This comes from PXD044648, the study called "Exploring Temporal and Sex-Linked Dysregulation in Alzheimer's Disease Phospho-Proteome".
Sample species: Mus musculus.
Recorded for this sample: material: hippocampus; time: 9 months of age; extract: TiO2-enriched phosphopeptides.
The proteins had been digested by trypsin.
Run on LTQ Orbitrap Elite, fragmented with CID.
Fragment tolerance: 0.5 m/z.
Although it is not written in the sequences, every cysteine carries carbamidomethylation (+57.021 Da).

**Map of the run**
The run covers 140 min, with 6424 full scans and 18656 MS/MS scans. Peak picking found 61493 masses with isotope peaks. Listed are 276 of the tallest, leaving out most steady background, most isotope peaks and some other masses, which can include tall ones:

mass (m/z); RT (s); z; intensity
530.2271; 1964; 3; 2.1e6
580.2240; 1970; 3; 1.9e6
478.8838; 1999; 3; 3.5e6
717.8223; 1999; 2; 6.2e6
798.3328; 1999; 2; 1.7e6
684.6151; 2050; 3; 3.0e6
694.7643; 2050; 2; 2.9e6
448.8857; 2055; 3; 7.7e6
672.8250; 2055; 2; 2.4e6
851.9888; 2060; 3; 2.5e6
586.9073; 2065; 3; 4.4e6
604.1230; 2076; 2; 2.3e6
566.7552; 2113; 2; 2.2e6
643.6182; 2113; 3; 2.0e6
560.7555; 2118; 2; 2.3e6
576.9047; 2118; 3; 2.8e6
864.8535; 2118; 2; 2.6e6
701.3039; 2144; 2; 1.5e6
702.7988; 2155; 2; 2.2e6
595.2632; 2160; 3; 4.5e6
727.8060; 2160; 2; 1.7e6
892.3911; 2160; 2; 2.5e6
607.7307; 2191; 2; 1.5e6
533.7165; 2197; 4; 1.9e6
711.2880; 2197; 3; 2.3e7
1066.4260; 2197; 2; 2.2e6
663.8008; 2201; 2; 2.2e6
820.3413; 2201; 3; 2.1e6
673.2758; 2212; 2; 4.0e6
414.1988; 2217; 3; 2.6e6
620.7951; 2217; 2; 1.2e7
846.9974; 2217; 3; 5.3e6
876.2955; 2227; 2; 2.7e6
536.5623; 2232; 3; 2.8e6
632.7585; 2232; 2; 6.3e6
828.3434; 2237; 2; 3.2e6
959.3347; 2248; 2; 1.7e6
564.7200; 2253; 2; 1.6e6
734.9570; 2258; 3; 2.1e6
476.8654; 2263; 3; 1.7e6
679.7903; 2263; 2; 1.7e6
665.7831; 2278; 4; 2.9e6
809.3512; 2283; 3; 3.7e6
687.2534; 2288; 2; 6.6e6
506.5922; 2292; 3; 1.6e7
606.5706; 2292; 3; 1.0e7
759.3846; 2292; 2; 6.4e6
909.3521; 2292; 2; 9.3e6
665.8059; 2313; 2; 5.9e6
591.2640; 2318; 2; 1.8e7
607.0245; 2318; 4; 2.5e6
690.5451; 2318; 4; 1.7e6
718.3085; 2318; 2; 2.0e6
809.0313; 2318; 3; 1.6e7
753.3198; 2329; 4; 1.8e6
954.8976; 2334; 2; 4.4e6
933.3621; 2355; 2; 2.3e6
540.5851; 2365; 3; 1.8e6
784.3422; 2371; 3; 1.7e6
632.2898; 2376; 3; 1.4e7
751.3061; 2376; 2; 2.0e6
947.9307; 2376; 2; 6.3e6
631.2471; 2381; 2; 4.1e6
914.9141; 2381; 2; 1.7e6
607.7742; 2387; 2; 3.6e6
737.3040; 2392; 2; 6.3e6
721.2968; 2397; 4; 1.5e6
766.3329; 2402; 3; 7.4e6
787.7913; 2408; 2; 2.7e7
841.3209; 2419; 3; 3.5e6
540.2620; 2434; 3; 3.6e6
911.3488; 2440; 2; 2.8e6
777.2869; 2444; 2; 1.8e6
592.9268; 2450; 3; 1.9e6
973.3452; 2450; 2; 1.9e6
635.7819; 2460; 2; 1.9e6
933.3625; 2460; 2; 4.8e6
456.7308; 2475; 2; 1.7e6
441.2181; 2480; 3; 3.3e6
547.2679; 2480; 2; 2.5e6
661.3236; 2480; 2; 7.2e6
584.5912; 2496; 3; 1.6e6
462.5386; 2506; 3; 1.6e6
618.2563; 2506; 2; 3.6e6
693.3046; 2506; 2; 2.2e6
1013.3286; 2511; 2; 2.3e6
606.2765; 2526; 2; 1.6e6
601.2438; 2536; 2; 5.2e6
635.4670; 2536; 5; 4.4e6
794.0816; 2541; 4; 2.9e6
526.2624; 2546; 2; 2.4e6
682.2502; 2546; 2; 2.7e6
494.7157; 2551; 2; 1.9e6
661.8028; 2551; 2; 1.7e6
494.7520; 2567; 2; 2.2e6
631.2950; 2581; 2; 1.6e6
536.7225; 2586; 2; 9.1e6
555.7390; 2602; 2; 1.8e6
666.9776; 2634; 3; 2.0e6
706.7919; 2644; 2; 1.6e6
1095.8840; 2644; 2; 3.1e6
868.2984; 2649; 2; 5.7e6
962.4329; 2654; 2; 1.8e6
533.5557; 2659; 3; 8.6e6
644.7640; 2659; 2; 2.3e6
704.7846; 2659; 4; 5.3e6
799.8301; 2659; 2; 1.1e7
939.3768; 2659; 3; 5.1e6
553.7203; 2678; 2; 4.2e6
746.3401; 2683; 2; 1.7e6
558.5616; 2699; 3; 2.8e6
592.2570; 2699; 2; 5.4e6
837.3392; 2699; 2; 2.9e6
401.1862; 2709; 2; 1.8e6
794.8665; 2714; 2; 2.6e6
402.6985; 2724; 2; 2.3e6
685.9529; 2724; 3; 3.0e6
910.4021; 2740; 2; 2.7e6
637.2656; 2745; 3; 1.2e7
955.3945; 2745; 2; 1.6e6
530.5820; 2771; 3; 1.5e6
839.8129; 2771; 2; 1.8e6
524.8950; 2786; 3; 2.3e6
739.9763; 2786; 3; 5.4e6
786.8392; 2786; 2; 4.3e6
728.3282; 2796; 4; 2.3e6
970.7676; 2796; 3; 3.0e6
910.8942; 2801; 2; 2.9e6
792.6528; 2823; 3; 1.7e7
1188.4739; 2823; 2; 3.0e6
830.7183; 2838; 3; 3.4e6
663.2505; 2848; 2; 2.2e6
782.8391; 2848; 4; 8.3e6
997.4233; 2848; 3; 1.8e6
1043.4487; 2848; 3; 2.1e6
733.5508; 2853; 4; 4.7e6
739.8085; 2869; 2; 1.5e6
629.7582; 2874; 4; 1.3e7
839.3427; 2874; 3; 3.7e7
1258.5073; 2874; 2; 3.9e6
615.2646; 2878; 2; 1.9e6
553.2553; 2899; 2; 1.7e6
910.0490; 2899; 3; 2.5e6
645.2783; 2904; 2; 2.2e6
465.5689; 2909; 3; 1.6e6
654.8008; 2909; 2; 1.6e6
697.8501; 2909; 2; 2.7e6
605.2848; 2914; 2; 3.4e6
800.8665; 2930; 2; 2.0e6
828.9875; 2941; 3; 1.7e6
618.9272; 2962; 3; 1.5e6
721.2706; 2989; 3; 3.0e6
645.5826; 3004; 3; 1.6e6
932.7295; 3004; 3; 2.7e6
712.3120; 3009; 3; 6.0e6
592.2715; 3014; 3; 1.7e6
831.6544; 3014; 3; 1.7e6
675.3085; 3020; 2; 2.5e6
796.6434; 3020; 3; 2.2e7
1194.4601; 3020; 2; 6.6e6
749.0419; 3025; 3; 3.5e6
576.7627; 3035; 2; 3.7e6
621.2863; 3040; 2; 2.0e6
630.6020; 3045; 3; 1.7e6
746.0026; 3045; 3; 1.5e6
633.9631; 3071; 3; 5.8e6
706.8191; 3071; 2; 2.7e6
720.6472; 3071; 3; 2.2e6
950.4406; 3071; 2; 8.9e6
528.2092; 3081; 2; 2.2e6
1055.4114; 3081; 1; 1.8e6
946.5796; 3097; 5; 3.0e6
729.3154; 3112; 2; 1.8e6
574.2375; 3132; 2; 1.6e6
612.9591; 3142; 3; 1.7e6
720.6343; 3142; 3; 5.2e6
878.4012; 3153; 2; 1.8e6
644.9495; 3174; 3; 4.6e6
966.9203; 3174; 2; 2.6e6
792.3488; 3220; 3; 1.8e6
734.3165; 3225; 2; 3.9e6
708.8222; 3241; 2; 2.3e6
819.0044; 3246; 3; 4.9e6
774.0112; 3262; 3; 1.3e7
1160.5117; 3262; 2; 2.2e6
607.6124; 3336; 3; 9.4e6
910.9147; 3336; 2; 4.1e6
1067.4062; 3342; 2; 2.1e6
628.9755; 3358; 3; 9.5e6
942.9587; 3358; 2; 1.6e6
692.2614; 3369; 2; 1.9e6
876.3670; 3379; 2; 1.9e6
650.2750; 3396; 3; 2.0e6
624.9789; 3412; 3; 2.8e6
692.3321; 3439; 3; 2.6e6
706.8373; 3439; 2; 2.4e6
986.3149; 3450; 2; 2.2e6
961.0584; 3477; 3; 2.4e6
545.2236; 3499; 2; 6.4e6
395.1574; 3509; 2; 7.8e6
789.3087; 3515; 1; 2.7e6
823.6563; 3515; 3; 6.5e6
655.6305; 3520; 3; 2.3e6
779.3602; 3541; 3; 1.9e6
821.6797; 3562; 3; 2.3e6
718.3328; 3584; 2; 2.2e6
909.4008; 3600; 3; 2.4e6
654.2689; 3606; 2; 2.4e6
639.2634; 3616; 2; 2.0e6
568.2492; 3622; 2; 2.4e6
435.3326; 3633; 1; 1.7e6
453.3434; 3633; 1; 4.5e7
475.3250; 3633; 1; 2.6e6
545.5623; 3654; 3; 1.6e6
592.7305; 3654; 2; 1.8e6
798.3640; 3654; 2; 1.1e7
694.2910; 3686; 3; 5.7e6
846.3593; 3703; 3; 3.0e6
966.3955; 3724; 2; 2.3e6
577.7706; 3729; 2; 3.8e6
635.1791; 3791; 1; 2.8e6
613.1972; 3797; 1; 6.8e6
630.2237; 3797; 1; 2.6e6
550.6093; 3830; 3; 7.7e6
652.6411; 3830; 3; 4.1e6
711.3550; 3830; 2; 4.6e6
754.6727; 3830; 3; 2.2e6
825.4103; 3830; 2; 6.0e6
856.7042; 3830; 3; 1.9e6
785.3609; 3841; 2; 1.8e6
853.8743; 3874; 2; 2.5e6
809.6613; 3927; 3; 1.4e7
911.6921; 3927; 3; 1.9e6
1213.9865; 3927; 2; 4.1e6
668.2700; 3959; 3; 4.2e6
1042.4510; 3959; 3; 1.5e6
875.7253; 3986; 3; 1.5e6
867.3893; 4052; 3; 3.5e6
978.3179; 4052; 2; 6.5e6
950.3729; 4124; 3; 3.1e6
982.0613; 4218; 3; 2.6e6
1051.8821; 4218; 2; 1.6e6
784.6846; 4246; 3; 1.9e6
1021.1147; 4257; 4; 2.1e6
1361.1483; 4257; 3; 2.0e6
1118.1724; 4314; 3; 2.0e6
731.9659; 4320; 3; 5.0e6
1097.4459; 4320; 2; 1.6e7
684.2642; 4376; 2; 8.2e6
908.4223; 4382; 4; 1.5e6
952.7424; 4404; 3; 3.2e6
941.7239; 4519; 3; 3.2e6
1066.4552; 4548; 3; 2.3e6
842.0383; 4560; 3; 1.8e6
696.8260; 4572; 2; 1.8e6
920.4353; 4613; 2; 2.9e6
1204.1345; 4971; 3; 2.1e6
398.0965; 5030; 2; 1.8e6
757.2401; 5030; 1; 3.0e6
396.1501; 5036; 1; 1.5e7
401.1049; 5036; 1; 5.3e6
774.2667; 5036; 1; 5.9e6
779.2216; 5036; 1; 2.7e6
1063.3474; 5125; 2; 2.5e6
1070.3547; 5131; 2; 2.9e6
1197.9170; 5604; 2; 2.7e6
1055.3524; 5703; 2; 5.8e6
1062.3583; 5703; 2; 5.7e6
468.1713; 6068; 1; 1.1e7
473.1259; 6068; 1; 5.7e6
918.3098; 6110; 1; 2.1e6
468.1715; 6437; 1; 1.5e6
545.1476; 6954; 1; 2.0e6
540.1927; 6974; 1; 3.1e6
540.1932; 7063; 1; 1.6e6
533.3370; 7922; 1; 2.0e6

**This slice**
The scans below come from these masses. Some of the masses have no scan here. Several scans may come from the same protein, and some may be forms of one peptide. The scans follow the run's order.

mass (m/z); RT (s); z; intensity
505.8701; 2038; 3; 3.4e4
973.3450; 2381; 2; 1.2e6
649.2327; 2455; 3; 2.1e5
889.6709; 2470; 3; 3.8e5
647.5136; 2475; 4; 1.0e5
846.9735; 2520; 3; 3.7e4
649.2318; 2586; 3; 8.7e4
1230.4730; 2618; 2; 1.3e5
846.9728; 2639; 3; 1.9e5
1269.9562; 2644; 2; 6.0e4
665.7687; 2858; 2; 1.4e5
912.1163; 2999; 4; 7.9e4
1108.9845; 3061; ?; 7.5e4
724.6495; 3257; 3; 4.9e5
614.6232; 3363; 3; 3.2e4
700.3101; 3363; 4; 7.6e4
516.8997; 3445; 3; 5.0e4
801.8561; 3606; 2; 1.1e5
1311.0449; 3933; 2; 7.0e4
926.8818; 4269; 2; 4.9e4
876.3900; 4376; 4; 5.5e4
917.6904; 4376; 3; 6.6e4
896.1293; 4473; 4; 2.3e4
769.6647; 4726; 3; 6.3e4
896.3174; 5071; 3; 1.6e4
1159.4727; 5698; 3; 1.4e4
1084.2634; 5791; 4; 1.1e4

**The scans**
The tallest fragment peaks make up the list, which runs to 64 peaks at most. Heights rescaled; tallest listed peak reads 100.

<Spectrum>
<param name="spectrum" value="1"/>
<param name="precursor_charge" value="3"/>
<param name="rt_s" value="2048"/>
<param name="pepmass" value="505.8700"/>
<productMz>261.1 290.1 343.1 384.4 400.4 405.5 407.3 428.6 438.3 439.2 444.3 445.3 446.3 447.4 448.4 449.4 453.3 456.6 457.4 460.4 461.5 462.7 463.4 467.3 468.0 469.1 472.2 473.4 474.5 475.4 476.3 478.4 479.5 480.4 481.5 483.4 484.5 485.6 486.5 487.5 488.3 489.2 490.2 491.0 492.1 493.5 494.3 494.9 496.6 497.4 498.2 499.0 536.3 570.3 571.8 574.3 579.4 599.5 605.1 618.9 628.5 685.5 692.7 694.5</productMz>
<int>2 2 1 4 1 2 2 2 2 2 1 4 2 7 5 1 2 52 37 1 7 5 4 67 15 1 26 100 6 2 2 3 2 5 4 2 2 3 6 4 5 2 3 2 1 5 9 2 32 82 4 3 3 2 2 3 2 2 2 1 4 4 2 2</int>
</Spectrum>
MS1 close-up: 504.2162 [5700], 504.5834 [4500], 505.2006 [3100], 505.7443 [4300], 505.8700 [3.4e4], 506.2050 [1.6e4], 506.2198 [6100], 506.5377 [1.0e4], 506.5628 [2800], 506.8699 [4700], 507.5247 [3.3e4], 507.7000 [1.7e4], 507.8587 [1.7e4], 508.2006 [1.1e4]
Best match: HM(ox)QM(ox)SS(ph)QEALNK
Confidence: 0.50
Runners-up: HM(ox)QM(ox)S(ph)SQEALNK (0.45)
Fragment annotation (best match): 261.1 is y2, 445.3 is y4, 473.4 is p-H3PO4^3, 574.3 is y5

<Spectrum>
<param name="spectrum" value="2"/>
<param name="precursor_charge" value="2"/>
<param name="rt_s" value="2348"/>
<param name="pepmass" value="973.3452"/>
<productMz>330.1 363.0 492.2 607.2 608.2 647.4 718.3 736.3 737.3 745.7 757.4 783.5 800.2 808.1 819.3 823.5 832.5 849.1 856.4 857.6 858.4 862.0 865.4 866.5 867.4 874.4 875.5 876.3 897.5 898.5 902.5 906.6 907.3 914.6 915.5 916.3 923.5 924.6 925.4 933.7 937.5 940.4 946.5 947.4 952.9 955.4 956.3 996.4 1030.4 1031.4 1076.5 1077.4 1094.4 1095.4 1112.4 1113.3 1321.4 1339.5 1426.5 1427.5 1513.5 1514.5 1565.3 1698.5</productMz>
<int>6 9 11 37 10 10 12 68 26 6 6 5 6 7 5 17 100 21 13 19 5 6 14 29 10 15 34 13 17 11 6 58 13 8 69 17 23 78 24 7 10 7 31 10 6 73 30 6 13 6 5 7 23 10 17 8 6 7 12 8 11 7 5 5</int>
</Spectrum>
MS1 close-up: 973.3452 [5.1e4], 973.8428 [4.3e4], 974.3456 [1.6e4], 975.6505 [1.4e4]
Best match: ESSEST(ph)NTT(ph)IEDEDTK
Confidence: 0.60
Runners-up: ESSES(ph)TNTT(ph)IEDEDTK (0.25)
Fragment annotation (best match): 363.0 is y3, 492.2 is y4, 607.2 is y5, 608.2 is y5+i, 718.3 is y6-H2O, 736.3 is y6, 737.3 is y6+i, 757.4 is y12^2, 849.1 is y7, 856.4 is y14-H2O^2, 865.4 is y14^2, 924.6 is p-H3PO4^2, 1030.4 is y8, 1031.4 is y8+i, 1112.4 is b10-H3PO4, 1321.4 is b11-H2O, 1339.5 is b11, 1426.5 is y11, 1427.5 is y11+i, 1513.5 is y12, 1514.5 is y12+i, 1565.3 is b13-H2O, 1698.5 is b14

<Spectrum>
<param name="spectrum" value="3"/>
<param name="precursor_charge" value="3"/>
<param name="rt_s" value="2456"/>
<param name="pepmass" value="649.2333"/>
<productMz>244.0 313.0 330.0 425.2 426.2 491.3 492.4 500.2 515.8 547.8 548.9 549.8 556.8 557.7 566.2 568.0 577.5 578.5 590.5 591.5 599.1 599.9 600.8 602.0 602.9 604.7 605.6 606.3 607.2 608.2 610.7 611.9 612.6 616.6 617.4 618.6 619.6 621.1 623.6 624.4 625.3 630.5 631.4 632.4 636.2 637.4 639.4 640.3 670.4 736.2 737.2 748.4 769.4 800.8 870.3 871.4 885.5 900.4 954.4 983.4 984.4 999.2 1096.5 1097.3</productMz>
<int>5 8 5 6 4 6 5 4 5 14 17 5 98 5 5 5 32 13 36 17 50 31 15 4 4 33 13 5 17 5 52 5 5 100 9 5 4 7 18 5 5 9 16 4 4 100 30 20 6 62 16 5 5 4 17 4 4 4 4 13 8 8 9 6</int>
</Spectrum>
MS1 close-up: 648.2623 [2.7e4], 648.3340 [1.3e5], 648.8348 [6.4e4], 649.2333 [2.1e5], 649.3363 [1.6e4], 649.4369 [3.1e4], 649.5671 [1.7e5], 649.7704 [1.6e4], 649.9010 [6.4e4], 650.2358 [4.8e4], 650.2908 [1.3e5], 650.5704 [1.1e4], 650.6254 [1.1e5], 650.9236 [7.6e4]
Best match: ESS(ph)ESTNT(ph)TIEDEDTK
Confidence: 0.20
Runners-up: ESS(ph)ESTNTT(ph)IEDEDTK (0.15); ES(ph)SESTNT(ph)TIEDEDTK (0.15); ES(ph)SESTNTT(ph)IEDEDTK (0.10)
Fragment annotation (best match): 425.2 is y7^2, 500.2 is b9-H3PO4^2, 548.9 is b9^2, 556.8 is b10-H3PO4^2, 566.2 is y9^2, 607.2 is y5, 608.2 is y5+i, 616.6 is p-H3PO4^3, 621.1 is b11-H3PO4^2, 623.6 is y10^2, 670.4 is b11^2, 736.2 is y6, 737.2 is y6+i, 800.8 is b14-H3PO4^2, 999.2 is b9-H3PO4

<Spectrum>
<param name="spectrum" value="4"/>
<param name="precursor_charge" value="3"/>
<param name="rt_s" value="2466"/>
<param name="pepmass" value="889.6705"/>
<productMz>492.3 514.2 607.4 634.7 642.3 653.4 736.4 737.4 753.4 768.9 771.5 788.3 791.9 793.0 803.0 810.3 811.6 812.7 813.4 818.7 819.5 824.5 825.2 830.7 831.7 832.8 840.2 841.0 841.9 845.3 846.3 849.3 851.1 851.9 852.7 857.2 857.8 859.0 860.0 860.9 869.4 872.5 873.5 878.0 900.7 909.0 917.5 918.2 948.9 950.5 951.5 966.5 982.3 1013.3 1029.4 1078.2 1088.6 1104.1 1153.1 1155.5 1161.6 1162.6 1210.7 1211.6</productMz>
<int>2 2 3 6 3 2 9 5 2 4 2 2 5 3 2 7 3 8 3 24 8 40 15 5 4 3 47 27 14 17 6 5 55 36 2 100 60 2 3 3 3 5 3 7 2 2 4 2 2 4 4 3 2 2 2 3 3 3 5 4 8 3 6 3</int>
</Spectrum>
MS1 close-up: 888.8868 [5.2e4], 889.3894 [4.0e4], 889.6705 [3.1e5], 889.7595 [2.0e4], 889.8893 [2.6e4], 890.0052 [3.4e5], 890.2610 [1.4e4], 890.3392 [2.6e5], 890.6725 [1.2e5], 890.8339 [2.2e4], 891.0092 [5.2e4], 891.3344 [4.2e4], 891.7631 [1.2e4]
Best match: KNDGVKES(ph)S(ph)ESTNT(ph)TIEDEDTK
Confidence: 0.15
Runners-up: KNDGVKES(ph)S(ph)ES(ph)TNTTIEDEDTK (0.15); KNDGVKES(ph)SES(ph)TNT(ph)TIEDEDTK (0.10); KNDGVKES(ph)S(ph)EST(ph)NTTIEDEDTK (0.10)
Fragment annotation (best match): 492.3 is y4, 514.2 is b5, 607.4 is y5, 642.3 is b6, 736.4 is y6, 737.4 is y6+i, 753.4 is b7-H2O, 771.5 is b7, 810.3 is b14-H3PO4^2, 849.3 is y7, 857.2 is p-H3PO4^3, 917.5 is b16-H3PO4^2, 948.9 is y15^2, 950.5 is y8, 966.5 is b16^2, 1013.3 is y16^2, 1104.1 is b19-H3PO4^2, 1153.1 is b19^2, 1155.5 is y19^2, 1161.6 is b20-H3PO4^2

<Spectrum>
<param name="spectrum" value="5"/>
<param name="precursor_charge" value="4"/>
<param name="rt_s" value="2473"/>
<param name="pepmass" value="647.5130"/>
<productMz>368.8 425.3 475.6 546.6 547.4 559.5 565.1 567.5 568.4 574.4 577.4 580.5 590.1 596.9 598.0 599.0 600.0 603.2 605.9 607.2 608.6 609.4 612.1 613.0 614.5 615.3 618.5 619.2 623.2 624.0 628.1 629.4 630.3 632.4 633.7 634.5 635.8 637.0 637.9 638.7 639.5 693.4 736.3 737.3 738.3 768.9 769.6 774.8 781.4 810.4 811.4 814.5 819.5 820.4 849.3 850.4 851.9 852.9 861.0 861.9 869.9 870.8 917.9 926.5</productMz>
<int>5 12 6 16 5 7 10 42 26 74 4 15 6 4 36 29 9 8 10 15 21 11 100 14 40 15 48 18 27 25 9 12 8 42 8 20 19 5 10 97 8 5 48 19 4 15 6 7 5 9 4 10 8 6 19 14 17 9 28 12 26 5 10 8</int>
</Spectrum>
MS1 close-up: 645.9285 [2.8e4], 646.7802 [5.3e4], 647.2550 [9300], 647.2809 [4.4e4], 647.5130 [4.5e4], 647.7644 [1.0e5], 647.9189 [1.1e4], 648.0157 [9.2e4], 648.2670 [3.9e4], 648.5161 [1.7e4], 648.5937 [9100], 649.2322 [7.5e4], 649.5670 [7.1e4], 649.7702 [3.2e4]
Best match: KNDGVKES(ph)S(ph)ESTNTTIEDEDTK
Confidence: 0.30
Runners-up: KNDGVKESS(ph)ES(ph)TNTTIEDEDTK (0.20); KNDGVKES(ph)SES(ph)TNTTIEDEDTK (0.20)
Fragment annotation (best match): 368.8 is y6^2, 590.1 is y5-NH3, 607.2 is y5, 623.2 is p-H3PO4^4, 633.7 is y11^2, 736.3 is y6, 737.3 is y6+i, 768.9 is b13^2, 819.5 is b14^2, 849.3 is y7, 850.4 is y7+i, 869.9 is b15^2, 926.5 is b16^2

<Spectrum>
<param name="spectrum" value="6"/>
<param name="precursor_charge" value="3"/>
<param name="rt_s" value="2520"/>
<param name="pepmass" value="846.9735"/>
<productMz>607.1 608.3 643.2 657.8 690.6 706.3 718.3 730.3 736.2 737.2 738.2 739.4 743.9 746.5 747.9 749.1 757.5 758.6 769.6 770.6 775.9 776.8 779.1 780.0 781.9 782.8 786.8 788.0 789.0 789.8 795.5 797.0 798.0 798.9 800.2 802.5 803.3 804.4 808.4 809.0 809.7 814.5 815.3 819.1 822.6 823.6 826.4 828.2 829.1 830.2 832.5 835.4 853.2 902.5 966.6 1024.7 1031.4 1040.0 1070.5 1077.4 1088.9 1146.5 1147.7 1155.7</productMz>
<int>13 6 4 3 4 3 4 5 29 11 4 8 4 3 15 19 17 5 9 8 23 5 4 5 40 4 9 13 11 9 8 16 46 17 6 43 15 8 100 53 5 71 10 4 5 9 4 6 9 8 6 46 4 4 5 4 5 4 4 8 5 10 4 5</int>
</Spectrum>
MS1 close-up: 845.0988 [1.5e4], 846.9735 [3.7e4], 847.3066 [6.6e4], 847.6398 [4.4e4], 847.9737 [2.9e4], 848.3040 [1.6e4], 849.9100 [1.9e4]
Best match: NDGVKESS(ph)ES(ph)TNT(ph)TIEDEDTK
Confidence: 0.15
Runners-up: NDGVKESS(ph)ES(ph)TNTT(ph)IEDEDTK (0.10); NDGVKESS(ph)EST(ph)NT(ph)TIEDEDTK (0.05); NDGVKES(ph)SES(ph)TNT(ph)TIEDEDTK (0.05)
Fragment annotation (best match): 607.1 is y5, 643.2 is b6, 718.3 is y6-H2O, 730.3 is b7, 736.2 is y6, 737.2 is y6+i, 746.5 is b13-H3PO4^2, 757.5 is y12^2, 797.0 is b14-H3PO4^2, 809.0 is y20^3, 814.5 is p-H3PO4^3, 902.5 is b15^2, 1040.0 is b18-H3PO4^2, 1077.4 is y17^2, 1088.9 is b18^2, 1146.5 is b19^2 or y19-H2O^2

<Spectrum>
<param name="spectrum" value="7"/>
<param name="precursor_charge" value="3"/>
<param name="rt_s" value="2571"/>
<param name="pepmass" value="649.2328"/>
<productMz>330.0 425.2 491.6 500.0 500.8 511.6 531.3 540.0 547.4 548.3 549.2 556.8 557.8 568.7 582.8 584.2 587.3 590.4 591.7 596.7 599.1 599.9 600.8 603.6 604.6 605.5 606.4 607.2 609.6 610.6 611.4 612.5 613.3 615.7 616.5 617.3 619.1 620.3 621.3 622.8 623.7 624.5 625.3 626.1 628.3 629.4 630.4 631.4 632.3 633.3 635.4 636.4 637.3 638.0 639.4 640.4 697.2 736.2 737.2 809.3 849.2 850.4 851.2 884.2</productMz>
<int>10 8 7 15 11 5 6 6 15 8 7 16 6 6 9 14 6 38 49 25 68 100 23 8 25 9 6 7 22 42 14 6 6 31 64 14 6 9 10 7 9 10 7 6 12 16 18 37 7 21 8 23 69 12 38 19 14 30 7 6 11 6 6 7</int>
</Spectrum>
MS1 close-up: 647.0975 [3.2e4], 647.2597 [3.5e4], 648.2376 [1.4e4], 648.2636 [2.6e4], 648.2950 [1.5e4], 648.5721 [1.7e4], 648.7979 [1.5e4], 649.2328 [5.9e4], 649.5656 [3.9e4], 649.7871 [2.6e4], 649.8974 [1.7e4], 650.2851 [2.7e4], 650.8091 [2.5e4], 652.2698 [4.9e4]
Best match: ESS(ph)ES(ph)TNTTIEDEDTK
Confidence: 0.15
Runners-up: ES(ph)S(ph)ESTNTTIEDEDTK (0.15); ES(ph)SES(ph)TNTTIEDEDTK (0.15); ESS(ph)EST(ph)NTTIEDEDTK (0.05)
Fragment annotation (best match): 556.8 is b10-H3PO4^2, 596.7 is b10-H2O^2, 607.2 is y5, 616.5 is p-H3PO4^3, 621.3 is b11-H3PO4^2, 736.2 is y6, 737.2 is y6+i

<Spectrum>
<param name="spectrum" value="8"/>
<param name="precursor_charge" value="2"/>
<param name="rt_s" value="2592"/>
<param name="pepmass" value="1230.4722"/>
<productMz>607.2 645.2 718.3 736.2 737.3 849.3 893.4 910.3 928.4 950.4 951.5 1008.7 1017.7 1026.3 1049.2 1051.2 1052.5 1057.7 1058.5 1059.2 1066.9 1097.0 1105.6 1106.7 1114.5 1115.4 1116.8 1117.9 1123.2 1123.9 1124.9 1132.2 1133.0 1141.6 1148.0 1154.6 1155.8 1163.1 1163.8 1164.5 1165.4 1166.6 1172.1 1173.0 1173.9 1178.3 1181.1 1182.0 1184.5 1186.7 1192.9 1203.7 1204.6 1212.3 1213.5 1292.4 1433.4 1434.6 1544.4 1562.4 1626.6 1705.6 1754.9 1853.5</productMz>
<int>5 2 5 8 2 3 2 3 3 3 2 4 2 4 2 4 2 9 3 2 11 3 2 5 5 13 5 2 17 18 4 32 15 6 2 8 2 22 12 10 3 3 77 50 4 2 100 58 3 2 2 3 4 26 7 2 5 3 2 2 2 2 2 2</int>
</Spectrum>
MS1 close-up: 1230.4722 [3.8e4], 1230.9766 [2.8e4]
Best match: NDGVKES(ph)SES(ph)TNTTIEDEDTK picked at isotope +1
Confidence: 0.40
Runners-up: NDGVKESS(ph)ES(ph)TNTTIEDEDTK picked at isotope +1 (0.20); NDGVKES(ph)SEST(ph)NTTIEDEDTK picked at isotope +1 (0.20); NDGVKESS(ph)EST(ph)NTTIEDEDTK picked at isotope +1 (0.10)
Fragment annotation (best match): 607.2 is y5, 718.3 is y6-H2O, 736.2 is y6, 737.3 is y6+i, 849.3 is y7, 928.4 is b9-H3PO4, 950.4 is y8, 1026.3 is b9, 1057.7 is b19-H3PO4^2, 1066.9 is y19-H3PO4^2, 1115.4 is y19^2, 1123.9 is y20-H3PO4^2, 1163.8 is y20-H2O^2, 1181.1 is p-H3PO4^2, 1433.4 is y12, 1544.4 is y13-H2O, 1705.6 is b15-H2O, 1754.9 is b16-H3PO4

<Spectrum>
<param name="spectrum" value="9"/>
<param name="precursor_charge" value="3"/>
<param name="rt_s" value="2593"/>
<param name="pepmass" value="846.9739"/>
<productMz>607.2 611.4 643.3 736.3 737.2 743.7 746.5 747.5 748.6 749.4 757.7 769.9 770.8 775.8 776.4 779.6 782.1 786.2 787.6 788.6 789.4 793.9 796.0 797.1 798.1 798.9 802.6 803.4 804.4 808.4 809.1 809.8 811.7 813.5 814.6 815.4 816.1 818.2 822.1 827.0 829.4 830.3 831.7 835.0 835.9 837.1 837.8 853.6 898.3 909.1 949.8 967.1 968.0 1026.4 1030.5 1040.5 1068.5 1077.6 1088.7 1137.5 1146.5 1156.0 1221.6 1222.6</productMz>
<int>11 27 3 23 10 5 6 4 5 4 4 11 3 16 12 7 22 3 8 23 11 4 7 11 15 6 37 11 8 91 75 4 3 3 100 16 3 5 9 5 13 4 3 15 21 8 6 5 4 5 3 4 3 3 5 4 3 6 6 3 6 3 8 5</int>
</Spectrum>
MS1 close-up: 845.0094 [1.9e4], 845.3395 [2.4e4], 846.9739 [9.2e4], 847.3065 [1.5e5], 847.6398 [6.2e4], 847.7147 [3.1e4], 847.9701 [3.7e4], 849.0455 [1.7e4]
Best match: NDGVKES(ph)SES(ph)TNTT(ph)IEDEDTK
Confidence: 0.15
Runners-up: NDGVKES(ph)SES(ph)TNT(ph)TIEDEDTK (0.15); NDGVKES(ph)SEST(ph)NTT(ph)IEDEDTK (0.10); NDGVKESS(ph)ES(ph)TNTT(ph)IEDEDTK (0.05)
Fragment annotation (best match): 607.2 is y5, 643.3 is b6, 736.3 is y6, 737.2 is y6+i, 797.1 is b14-H3PO4^2, 809.1 is y20^3, 814.6 is p-H3PO4^3, 822.1 is y13^2, 853.6 is b15-H3PO4^2, 1026.4 is b9, 1030.5 is y8

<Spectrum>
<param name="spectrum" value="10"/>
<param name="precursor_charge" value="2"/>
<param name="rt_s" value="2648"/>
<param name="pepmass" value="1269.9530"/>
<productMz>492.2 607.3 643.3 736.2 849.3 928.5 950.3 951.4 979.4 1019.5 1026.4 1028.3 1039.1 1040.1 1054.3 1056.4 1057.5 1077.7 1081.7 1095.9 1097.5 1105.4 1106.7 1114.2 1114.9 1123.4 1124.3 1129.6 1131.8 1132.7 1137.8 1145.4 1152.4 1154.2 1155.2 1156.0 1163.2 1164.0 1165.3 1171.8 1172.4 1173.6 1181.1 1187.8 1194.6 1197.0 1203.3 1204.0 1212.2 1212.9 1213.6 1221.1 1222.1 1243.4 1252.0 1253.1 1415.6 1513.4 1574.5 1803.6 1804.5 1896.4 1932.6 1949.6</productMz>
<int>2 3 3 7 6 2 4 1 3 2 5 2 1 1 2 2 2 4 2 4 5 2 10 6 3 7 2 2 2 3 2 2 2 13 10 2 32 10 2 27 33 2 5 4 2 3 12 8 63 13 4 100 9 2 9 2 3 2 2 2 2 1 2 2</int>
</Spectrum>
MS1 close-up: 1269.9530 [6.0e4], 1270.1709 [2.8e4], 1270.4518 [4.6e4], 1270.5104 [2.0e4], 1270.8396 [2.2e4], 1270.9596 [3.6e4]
Best match: NDGVKES(ph)SES(ph)T(ph)NTTIEDEDTK
Confidence: 0.25
Runners-up: NDGVKES(ph)SES(ph)TNT(ph)TIEDEDTK (0.20); NDGVKESS(ph)ES(ph)T(ph)NTTIEDEDTK (0.15); NDGVKES(ph)SEST(ph)NT(ph)TIEDEDTK (0.10)
Fragment annotation (best match): 492.2 is y4, 607.3 is y5, 643.3 is b6, 736.2 is y6, 849.3 is y7, 950.3 is y8, 951.4 is y8+i, 1026.4 is b9, 1028.3 is y17-H3PO4^2, 1097.5 is b19-H3PO4^2, 1106.7 is y19-H3PO4^2, 1164.0 is y20-H3PO4^2, 1197.0 is b20^2, 1204.0 is y20-H2O^2, 1221.1 is p-H3PO4^2, 1415.6 is y12-H3PO4, 1513.4 is y12, 1803.6 is b15, 1804.5 is b15+i, 1932.6 is b16, 1949.6 is b17-H3PO4

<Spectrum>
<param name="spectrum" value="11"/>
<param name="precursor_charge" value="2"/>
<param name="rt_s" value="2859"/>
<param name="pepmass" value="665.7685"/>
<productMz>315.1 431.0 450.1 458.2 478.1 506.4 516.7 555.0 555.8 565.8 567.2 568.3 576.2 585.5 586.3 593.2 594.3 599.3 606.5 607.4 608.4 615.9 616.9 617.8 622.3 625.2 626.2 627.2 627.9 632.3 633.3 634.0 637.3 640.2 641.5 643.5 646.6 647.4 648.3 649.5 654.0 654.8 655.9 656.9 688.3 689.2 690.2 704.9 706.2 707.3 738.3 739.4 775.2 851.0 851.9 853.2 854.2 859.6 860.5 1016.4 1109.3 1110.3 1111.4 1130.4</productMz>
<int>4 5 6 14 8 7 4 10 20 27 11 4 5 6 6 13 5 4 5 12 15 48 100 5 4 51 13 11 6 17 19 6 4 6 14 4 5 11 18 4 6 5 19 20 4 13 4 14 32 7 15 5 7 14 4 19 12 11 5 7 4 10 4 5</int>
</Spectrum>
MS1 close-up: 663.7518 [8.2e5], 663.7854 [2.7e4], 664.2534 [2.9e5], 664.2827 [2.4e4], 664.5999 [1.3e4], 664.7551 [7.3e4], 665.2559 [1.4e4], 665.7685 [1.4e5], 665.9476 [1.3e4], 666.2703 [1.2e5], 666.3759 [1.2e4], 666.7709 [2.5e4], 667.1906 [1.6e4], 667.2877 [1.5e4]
Best match: AENYDIS(ph)PADR
Confidence: 0.99
Fragment annotation: 315.1 is b3, 450.1 is a4, 458.2 is y4, 478.1 is b4, 516.7 is y9-H3PO4^2, 565.8 is y9^2, 576.2 is b5-NH3, 593.2 is b5, 594.3 is b5+i, 616.9 is p-H3PO4^2, 625.2 is y5, 626.2 is y5+i, 640.2 is y6-H3PO4, 656.9 is p-H2O^2, 688.3 is b6-H2O, 689.2 is b6-NH3, 690.2 is b6-NH3+i, 706.2 is b6, 707.3 is b6+i, 738.3 is y6, 739.4 is y6+i, 775.2 is b7-H3PO4, 853.2 is y7, 854.2 is y7+i, 1016.4 is y8, 1130.4 is y9

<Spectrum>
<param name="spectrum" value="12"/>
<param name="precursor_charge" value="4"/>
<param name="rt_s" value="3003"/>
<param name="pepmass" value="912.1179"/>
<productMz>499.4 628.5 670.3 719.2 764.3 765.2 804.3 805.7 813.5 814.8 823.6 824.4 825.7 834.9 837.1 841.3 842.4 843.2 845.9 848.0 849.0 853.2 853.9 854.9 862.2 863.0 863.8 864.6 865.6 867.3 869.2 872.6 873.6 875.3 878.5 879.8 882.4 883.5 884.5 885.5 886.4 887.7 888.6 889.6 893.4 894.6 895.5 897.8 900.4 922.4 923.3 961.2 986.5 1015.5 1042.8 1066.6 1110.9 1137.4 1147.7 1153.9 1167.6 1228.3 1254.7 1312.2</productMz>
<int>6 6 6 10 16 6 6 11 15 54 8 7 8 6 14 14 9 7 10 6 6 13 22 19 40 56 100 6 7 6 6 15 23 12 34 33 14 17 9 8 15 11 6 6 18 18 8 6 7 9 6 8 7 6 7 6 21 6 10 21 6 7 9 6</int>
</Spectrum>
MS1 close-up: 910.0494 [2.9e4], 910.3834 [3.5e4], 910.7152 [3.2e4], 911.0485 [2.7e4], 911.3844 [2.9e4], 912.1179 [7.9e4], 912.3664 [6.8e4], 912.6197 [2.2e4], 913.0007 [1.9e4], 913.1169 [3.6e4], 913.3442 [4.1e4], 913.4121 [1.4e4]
Best match: DAEDQEAQLKN(deam)GSLDS(ph)PGKQDAEDEEDEEDEK picked at isotope +1
Confidence: 0.45
Runners-up: DAEDQEAQLKNGSLDS(ph)PGKQDAEDEEDEEDEK picked at isotope +2 (0.35); DAEDQEAQLKNGS(ph)LDSPGKQDAEDEEDEEDEK picked at isotope +2 (0.05)
Fragment annotation (best match): 670.3 is b6-H2O, 764.3 is y6, 765.2 is y6+i, 875.3 is y7-H2O or b24^3, 893.4 is y7, 1015.5 is y17^2, 1110.9 is y29^3, 1137.4 is y9, 1254.7 is b23^2, 1312.2 is b24^2

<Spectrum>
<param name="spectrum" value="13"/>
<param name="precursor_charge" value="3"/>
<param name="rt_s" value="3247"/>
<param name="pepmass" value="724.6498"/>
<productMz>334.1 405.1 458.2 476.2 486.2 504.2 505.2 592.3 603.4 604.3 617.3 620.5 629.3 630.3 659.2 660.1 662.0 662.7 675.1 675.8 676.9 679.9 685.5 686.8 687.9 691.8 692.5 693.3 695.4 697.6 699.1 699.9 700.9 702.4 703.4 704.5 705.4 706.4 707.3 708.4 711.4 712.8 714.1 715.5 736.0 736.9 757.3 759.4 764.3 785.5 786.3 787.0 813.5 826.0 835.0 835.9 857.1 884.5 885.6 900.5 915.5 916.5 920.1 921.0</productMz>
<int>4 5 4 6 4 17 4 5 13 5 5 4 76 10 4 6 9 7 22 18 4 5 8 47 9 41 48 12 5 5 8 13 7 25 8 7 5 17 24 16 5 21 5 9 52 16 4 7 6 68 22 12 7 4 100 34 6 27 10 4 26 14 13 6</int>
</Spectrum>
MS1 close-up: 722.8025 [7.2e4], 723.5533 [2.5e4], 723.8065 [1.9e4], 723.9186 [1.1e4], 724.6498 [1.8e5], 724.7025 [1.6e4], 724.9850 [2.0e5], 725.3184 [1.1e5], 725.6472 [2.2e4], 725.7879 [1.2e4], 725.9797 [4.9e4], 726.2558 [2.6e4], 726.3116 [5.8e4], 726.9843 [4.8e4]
Best match: FGEAVVVGRPGS(ph)GDGDSDQSR
Confidence: 0.95
Fragment annotation: 334.1 is b3, 405.1 is b4, 504.2 is b5, 592.3 is y5, 603.4 is b6, 604.3 is b6+i, 629.3 is y12^2, 686.8 is y14-H3PO4^2, 691.8 is p-H3PO4^3, 702.4 is b7, 703.4 is b7+i, 707.3 is y6, 736.0 is y14^2, 759.4 is b8, 764.3 is y7, 785.5 is y15^2 or b17-H3PO4^2, 835.0 is y16^2, 884.5 is y17^2, 915.5 is b9, 916.5 is b9+i, 920.1 is y18^2

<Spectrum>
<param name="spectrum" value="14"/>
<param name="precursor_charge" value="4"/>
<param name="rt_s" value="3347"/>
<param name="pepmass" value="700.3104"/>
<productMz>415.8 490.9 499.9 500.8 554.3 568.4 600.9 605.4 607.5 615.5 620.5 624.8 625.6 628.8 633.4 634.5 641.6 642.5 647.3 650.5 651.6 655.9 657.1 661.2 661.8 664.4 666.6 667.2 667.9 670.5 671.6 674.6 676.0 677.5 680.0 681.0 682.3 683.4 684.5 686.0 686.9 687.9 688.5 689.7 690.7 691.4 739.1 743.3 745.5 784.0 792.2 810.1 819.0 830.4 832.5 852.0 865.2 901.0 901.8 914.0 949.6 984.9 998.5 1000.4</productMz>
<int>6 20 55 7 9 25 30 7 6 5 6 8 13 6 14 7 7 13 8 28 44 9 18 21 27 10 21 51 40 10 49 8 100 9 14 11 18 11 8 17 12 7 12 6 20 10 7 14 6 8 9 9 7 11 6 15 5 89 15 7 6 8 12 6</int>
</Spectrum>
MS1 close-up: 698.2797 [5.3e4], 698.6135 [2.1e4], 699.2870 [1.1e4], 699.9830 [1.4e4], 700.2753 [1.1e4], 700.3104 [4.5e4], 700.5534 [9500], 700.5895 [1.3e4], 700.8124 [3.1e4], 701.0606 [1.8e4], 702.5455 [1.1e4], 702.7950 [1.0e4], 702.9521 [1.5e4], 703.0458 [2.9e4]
Best match: AEPHSEDDSRDAS(ph)PPEPASPTIGLDK
Confidence: 0.75
Runners-up: AEPHS(ph)EDDSRDASPPEPASPTIGLDK (0.10); AEPHSEDDS(ph)RDASPPEPASPTIGLDK (0.05)
Fragment annotation (best match): 620.5 is b11^2, 651.6 is b6, 655.9 is b12^2, 661.8 is y13^2, 676.0 is p-H3PO4^4, 690.7 is b13-H3PO4^2, 739.1 is b14-H3PO4^2, 852.0 is b16-H3PO4^2, 949.6 is b17^2

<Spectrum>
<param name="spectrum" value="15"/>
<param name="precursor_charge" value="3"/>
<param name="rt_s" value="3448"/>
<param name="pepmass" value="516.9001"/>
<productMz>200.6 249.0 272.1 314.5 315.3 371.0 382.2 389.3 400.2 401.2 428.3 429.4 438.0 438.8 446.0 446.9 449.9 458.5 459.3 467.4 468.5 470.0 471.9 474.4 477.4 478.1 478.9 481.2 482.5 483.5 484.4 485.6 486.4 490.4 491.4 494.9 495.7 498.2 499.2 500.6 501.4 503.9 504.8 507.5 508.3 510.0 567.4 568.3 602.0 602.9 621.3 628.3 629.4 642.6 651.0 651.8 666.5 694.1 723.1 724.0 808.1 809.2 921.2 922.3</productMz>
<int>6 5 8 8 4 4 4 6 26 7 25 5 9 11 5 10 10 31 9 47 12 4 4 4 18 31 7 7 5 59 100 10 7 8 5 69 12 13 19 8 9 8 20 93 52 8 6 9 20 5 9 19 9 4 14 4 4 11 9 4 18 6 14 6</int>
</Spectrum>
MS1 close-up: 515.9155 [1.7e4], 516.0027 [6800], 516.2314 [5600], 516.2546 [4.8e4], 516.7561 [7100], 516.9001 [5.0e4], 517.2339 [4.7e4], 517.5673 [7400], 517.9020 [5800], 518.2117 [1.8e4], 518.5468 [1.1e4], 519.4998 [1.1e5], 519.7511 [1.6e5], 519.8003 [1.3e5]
Best match: (pyro)-QHS(ph)YDNILDKPR
Confidence: 0.95
Runners-up: (pyro)-QHSY(ph)DNILDKPR (0.05)
Fragment annotation (best match): 200.6 is y3^2, 249.0 is b2, 272.1 is y2, 382.2 is y3-H2O, 400.2 is y3, 401.2 is y3+i, 428.3 is y7^2, 481.2 is b4-H3PO4, 484.4 is p-H3PO4^3, 498.2 is y4-NH3, 567.4 is y9^2, 602.0 is y10-H3PO4^2, 628.3 is y5, 629.4 is y5+i, 651.0 is y10^2, 694.1 is b5, 808.1 is b6, 809.2 is b6+i, 921.2 is b7, 922.3 is b7+i

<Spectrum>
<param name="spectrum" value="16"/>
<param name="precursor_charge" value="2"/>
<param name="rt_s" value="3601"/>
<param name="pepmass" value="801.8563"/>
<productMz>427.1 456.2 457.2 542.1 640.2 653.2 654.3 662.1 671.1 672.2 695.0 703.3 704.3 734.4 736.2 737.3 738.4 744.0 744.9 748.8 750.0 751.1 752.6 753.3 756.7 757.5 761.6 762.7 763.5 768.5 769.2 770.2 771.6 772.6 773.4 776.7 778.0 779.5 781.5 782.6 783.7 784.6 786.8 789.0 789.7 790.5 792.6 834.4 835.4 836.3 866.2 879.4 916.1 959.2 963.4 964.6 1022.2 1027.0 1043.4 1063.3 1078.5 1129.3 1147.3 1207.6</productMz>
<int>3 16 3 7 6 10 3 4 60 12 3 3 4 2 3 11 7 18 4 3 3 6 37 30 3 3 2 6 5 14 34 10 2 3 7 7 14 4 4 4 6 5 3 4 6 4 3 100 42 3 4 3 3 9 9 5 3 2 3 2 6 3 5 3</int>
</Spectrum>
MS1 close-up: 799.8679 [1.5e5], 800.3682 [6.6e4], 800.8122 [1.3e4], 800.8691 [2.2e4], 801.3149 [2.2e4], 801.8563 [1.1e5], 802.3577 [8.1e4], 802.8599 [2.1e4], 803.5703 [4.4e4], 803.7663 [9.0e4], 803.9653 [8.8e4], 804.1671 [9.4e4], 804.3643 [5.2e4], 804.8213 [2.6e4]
Best match: S(ph)LDEDEPPPSPLAR
Confidence: 0.99
Fragment annotation: 427.1 is b4-H3PO4, 456.2 is y4, 457.2 is y4+i, 542.1 is b5-H3PO4, 653.2 is y12-H2O^2 or y12-NH3^2, 671.1 is b6-H3PO4, 672.2 is b6-H3PO4+i, 737.3 is y7, 738.4 is y7+i, 751.1 is b6-H2O, 752.6 is p-H3PO4^2, 769.2 is b6, 770.2 is b6+i, 834.4 is y8, 835.4 is y8+i, 866.2 is b7, 963.4 is y9, 964.6 is y9+i, 1078.5 is y10, 1129.3 is b10-H2O, 1147.3 is b10, 1207.6 is y11

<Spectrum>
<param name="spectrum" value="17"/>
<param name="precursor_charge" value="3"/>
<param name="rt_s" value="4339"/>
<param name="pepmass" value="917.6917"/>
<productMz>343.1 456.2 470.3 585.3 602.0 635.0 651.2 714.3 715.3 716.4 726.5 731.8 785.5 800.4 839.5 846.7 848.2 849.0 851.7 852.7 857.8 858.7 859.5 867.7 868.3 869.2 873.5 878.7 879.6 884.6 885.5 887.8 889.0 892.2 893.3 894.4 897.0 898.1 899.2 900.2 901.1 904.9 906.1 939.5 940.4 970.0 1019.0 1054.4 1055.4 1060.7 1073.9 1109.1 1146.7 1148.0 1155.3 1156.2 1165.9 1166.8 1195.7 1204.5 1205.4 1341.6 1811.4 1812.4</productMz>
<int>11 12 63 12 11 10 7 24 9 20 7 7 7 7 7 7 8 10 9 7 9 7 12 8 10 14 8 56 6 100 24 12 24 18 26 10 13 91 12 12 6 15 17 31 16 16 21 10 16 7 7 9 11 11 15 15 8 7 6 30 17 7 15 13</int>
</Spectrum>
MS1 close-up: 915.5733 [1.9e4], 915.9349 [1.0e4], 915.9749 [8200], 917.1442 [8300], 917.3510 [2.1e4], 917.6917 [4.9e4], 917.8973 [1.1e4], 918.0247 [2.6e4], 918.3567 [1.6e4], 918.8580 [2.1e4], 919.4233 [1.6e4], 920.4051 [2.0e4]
Best match: no reliable match

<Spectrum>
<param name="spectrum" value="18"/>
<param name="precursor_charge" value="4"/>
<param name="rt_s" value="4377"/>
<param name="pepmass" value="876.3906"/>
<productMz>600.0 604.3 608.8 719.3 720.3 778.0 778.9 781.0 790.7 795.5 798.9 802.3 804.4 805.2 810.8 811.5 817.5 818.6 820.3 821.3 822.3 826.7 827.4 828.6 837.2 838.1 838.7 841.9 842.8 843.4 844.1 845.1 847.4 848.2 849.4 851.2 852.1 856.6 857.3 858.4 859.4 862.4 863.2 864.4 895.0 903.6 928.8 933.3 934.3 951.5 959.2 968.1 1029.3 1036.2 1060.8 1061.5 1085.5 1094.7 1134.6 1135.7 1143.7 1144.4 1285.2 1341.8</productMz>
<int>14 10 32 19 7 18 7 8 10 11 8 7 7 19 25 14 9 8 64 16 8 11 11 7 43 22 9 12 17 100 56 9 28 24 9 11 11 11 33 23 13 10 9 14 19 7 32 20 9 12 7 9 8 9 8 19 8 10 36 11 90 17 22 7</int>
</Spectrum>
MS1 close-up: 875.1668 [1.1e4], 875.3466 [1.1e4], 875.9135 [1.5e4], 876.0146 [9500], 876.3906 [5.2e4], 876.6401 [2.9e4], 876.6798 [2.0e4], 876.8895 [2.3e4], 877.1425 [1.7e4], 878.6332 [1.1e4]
Best match: GKETPEPLVEEGPQS(ph)PEGESQPWLTDDADQR picked at isotope +1
Confidence: 0.70
Runners-up: GKETPEPLVEEGPQSPEGES(ph)QPWLTDDADQR picked at isotope +1 (0.15)
Fragment annotation (best match): 604.3 is y5, 608.8 is y10^2, 719.3 is y6, 720.3 is y6+i, 781.0 is b15-H3PO4^2 or y13^2, 802.3 is y7-H2O, 820.3 is y7, 821.3 is y7+i, 933.3 is y8, 934.3 is y8+i, 951.5 is b9, 1036.2 is b19^2, 1060.8 is y18-H2O^2, 1094.7 is b21-H3PO4^2, 1134.6 is b21-H2O^2, 1143.7 is b21^2, 1285.2 is b23^2, 1341.8 is b24^2

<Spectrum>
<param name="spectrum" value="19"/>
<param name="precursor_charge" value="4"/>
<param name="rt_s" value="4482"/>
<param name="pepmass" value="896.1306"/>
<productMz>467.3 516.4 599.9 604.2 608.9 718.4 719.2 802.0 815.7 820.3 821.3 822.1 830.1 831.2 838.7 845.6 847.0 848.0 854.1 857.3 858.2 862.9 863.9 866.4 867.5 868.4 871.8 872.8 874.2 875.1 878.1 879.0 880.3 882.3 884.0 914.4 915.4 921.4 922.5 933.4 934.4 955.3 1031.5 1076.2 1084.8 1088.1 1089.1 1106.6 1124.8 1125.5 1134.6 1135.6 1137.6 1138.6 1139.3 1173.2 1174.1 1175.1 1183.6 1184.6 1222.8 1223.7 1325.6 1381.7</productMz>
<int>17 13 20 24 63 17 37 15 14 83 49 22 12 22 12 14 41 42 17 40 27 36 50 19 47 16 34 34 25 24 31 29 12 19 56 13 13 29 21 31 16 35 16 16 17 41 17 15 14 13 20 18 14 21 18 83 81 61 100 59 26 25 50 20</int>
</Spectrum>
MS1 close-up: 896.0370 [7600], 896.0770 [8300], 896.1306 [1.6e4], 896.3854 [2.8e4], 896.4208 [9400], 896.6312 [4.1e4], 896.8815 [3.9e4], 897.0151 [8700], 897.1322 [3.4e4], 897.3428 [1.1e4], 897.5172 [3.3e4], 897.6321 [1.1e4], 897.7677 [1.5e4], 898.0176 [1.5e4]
Best match: GKET(ph)PEPLVEEGPQS(ph)PEGESQPWLTDDADQR
Confidence: 0.80
Fragment annotation: 516.4 is b9^2, 604.2 is y5, 608.9 is y10^2, 719.2 is y6, 820.3 is y7, 821.3 is y7+i, 871.8 is p-H3PO4^4, 874.2 is y15^2, 914.4 is b8-H2O, 915.4 is y8-H2O or b8-NH3, 933.4 is y8, 934.4 is y8+i, 1031.5 is b9, 1076.2 is b19^2, 1134.6 is b21-H3PO4^2, 1183.6 is b21^2, 1381.7 is b24^2 or y25-H3PO4^2

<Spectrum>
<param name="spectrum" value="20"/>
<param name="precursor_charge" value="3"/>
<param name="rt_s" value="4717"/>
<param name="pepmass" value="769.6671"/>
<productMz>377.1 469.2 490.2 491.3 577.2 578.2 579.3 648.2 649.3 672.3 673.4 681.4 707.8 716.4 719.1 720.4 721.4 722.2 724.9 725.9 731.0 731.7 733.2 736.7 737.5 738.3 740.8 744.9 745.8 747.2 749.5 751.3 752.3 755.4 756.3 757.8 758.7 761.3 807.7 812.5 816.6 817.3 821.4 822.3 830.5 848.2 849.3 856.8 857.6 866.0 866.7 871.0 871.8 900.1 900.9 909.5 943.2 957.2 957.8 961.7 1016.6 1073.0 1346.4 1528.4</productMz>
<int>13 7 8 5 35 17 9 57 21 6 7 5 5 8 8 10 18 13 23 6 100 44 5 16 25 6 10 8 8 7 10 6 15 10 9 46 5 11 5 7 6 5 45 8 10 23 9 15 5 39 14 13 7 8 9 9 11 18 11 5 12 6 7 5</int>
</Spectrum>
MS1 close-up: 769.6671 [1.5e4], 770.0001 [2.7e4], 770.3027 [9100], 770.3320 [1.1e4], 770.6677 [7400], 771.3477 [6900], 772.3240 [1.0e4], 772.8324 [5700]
Best match: GS(ph)PTGSS(ph)PNNASELSLASLTEK
Confidence: 0.40
Runners-up: GS(ph)PTGSSPNNAS(ph)ELSLASLTEK (0.30); GSPTGS(ph)SPNNAS(ph)ELSLASLTEK (0.05); GSPTGS(ph)S(ph)PNNASELSLASLTEK (0.05)
Fragment annotation (best match): 377.1 is y3, 469.2 is b6-H3PO4, 490.2 is y4, 577.2 is y5, 578.2 is y5+i, 648.2 is y6, 649.3 is y6+i, 681.4 is b14-H3PO4^2, 721.4 is b14-H2O^2, 724.9 is b15-H3PO4^2, 733.2 is b8-H3PO4, 761.3 is y7, 817.3 is b17-H3PO4^2, 821.4 is b16-H2O^2, 830.5 is b16^2, 848.2 is y8, 849.3 is y8+i, 856.8 is b17-H2O^2, 866.0 is b17^2, 871.0 is y16^2, 909.5 is b18^2, 943.2 is y18^2, 1016.6 is b20^2, 1346.4 is b13, 1528.4 is b15-H2O

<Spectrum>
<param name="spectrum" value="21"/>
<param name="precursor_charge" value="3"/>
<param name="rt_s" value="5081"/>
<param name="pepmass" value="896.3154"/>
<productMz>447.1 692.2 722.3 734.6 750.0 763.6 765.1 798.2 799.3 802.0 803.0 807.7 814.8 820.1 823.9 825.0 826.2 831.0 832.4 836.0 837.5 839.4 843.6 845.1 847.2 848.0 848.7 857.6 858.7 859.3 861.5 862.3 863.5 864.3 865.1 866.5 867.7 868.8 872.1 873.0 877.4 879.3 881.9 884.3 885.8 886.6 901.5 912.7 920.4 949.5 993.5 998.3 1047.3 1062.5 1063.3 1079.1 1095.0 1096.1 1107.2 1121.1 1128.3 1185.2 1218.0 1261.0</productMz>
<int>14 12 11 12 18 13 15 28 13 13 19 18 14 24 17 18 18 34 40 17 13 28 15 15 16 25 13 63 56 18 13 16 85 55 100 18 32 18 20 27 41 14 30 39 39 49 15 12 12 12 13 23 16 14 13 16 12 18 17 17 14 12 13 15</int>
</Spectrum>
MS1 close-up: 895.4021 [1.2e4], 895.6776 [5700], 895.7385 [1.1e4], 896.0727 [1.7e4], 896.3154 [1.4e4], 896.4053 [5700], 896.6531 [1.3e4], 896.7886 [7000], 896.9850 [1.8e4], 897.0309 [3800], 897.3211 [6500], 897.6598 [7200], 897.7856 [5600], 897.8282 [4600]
Best match: no reliable match

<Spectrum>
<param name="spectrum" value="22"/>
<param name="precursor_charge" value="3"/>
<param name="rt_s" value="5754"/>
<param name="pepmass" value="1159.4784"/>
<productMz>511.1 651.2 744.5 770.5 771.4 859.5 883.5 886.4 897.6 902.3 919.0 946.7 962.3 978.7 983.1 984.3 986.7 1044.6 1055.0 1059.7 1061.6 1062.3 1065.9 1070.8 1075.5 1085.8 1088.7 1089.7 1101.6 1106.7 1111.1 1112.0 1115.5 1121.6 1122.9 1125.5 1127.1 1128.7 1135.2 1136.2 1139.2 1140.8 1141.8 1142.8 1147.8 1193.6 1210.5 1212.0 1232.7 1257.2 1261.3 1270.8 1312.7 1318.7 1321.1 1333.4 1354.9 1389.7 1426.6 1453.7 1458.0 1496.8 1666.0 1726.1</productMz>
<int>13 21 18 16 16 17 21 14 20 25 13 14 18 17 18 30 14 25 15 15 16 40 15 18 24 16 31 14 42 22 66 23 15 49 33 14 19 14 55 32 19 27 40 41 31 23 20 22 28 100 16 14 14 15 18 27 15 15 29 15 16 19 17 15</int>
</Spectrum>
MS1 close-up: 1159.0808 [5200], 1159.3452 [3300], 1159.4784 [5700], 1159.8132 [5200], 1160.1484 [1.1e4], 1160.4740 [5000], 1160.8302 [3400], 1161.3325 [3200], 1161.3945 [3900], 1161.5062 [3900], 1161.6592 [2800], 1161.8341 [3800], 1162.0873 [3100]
Best match: no reliable match

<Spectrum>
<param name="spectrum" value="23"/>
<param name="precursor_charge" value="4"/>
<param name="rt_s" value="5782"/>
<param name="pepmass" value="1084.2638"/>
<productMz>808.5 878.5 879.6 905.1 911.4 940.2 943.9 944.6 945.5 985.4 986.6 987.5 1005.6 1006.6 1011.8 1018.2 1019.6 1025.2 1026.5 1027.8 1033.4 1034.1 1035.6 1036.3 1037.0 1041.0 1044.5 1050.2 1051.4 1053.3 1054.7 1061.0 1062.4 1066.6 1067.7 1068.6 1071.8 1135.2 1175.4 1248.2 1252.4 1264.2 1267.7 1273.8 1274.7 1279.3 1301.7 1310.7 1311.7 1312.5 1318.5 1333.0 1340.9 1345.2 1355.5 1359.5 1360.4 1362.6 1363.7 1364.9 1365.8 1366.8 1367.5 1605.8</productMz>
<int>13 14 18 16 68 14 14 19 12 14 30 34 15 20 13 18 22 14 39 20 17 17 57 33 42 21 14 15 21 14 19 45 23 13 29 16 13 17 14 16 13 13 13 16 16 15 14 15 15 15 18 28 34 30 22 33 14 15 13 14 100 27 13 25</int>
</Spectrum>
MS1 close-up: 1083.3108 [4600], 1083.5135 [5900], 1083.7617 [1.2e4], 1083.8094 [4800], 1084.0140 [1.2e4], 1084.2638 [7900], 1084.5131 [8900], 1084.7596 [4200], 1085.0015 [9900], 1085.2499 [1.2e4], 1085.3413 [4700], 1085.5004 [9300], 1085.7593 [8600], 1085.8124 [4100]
Best match: unknown

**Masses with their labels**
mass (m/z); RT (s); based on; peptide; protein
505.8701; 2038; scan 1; HM(ox)QM(ox)SS(ph)QEALNK (site uncertain); Cacna1e
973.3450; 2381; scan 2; ESSEST(ph)NTT(ph)IEDEDTK (site uncertain); Camk2a
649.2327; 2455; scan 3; ESS(ph)ESTNT(ph)TIEDEDTK (only a guess); Camk2a, if the peptide is right
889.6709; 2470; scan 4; KNDGVKES(ph)S(ph)ESTNT(ph)TIEDEDTK (only a guess); Camk2a, if the peptide is right
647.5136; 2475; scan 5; KNDGVKES(ph)S(ph)ESTNTTIEDEDTK (only a guess); Camk2a, if the peptide is right
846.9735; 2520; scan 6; NDGVKESS(ph)ES(ph)TNT(ph)TIEDEDTK (only a guess); Camk2a, if the peptide is right
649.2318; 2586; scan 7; ESS(ph)ES(ph)TNTTIEDEDTK (only a guess); Camk2a, if the peptide is right
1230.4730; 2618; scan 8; NDGVKES(ph)SES(ph)TNTTIEDEDTK picked at isotope +1 (site uncertain); Camk2a
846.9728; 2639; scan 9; NDGVKES(ph)SES(ph)TNTT(ph)IEDEDTK (only a guess); Camk2a, if the peptide is right
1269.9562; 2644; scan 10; NDGVKES(ph)SES(ph)T(ph)NTTIEDEDTK (only a guess); Camk2a, if the peptide is right
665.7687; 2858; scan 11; AENYDIS(ph)PADR; Uba1
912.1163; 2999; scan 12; DAEDQEAQLKN(deam)GSLDS(ph)PGKQDAEDEEDEEDEK picked at isotope +1 (modification uncertain); Nudc
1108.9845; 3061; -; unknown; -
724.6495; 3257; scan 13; FGEAVVVGRPGS(ph)GDGDSDQSR; Cacna1e
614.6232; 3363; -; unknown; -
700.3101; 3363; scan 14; AEPHSEDDSRDAS(ph)PPEPASPTIGLDK (site uncertain); Samd14
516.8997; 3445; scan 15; (pyro)-QHS(ph)YDNILDKPR (site uncertain); Grin2a
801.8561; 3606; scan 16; S(ph)LDEDEPPPSPLAR; Samd14
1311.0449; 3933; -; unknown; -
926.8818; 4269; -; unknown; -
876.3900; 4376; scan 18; GKETPEPLVEEGPQS(ph)PEGESQPWLTDDADQR picked at isotope +1 (site uncertain); Cracd
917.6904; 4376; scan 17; unknown; -
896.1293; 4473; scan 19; GKET(ph)PEPLVEEGPQS(ph)PEGESQPWLTDDADQR (uncertain); Cracd, if the peptide is right
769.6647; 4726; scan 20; GS(ph)PTGSS(ph)PNNASELSLASLTEK (site uncertain); Specc1
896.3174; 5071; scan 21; unknown; -
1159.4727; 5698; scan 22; unknown; -
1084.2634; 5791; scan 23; unknown; -

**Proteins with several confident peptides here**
- Scans 1 and 13: 2 peptides of Voltage-dependent R-type calcium channel subunit alpha-1E (Cacna1e, Q61290). These scans cover residues 4-24 and 789-800 of its 2272 residues.
- Scans 2 and 8: 2 peptides of Calcium/calmodulin-dependent protein kinase type II subunit alpha (Camk2a, P11798). These scans cover residues 324-344 of its 478 residues. Scans 3, 4, 5, 6, 7, 9 and 10 may belong here too.
- Scans 14 and 16: 2 peptides of Sterile alpha motif domain-containing protein 14 (Samd14, Q8K070). These scans cover residues 108-121 and 161-186 of its 417 residues.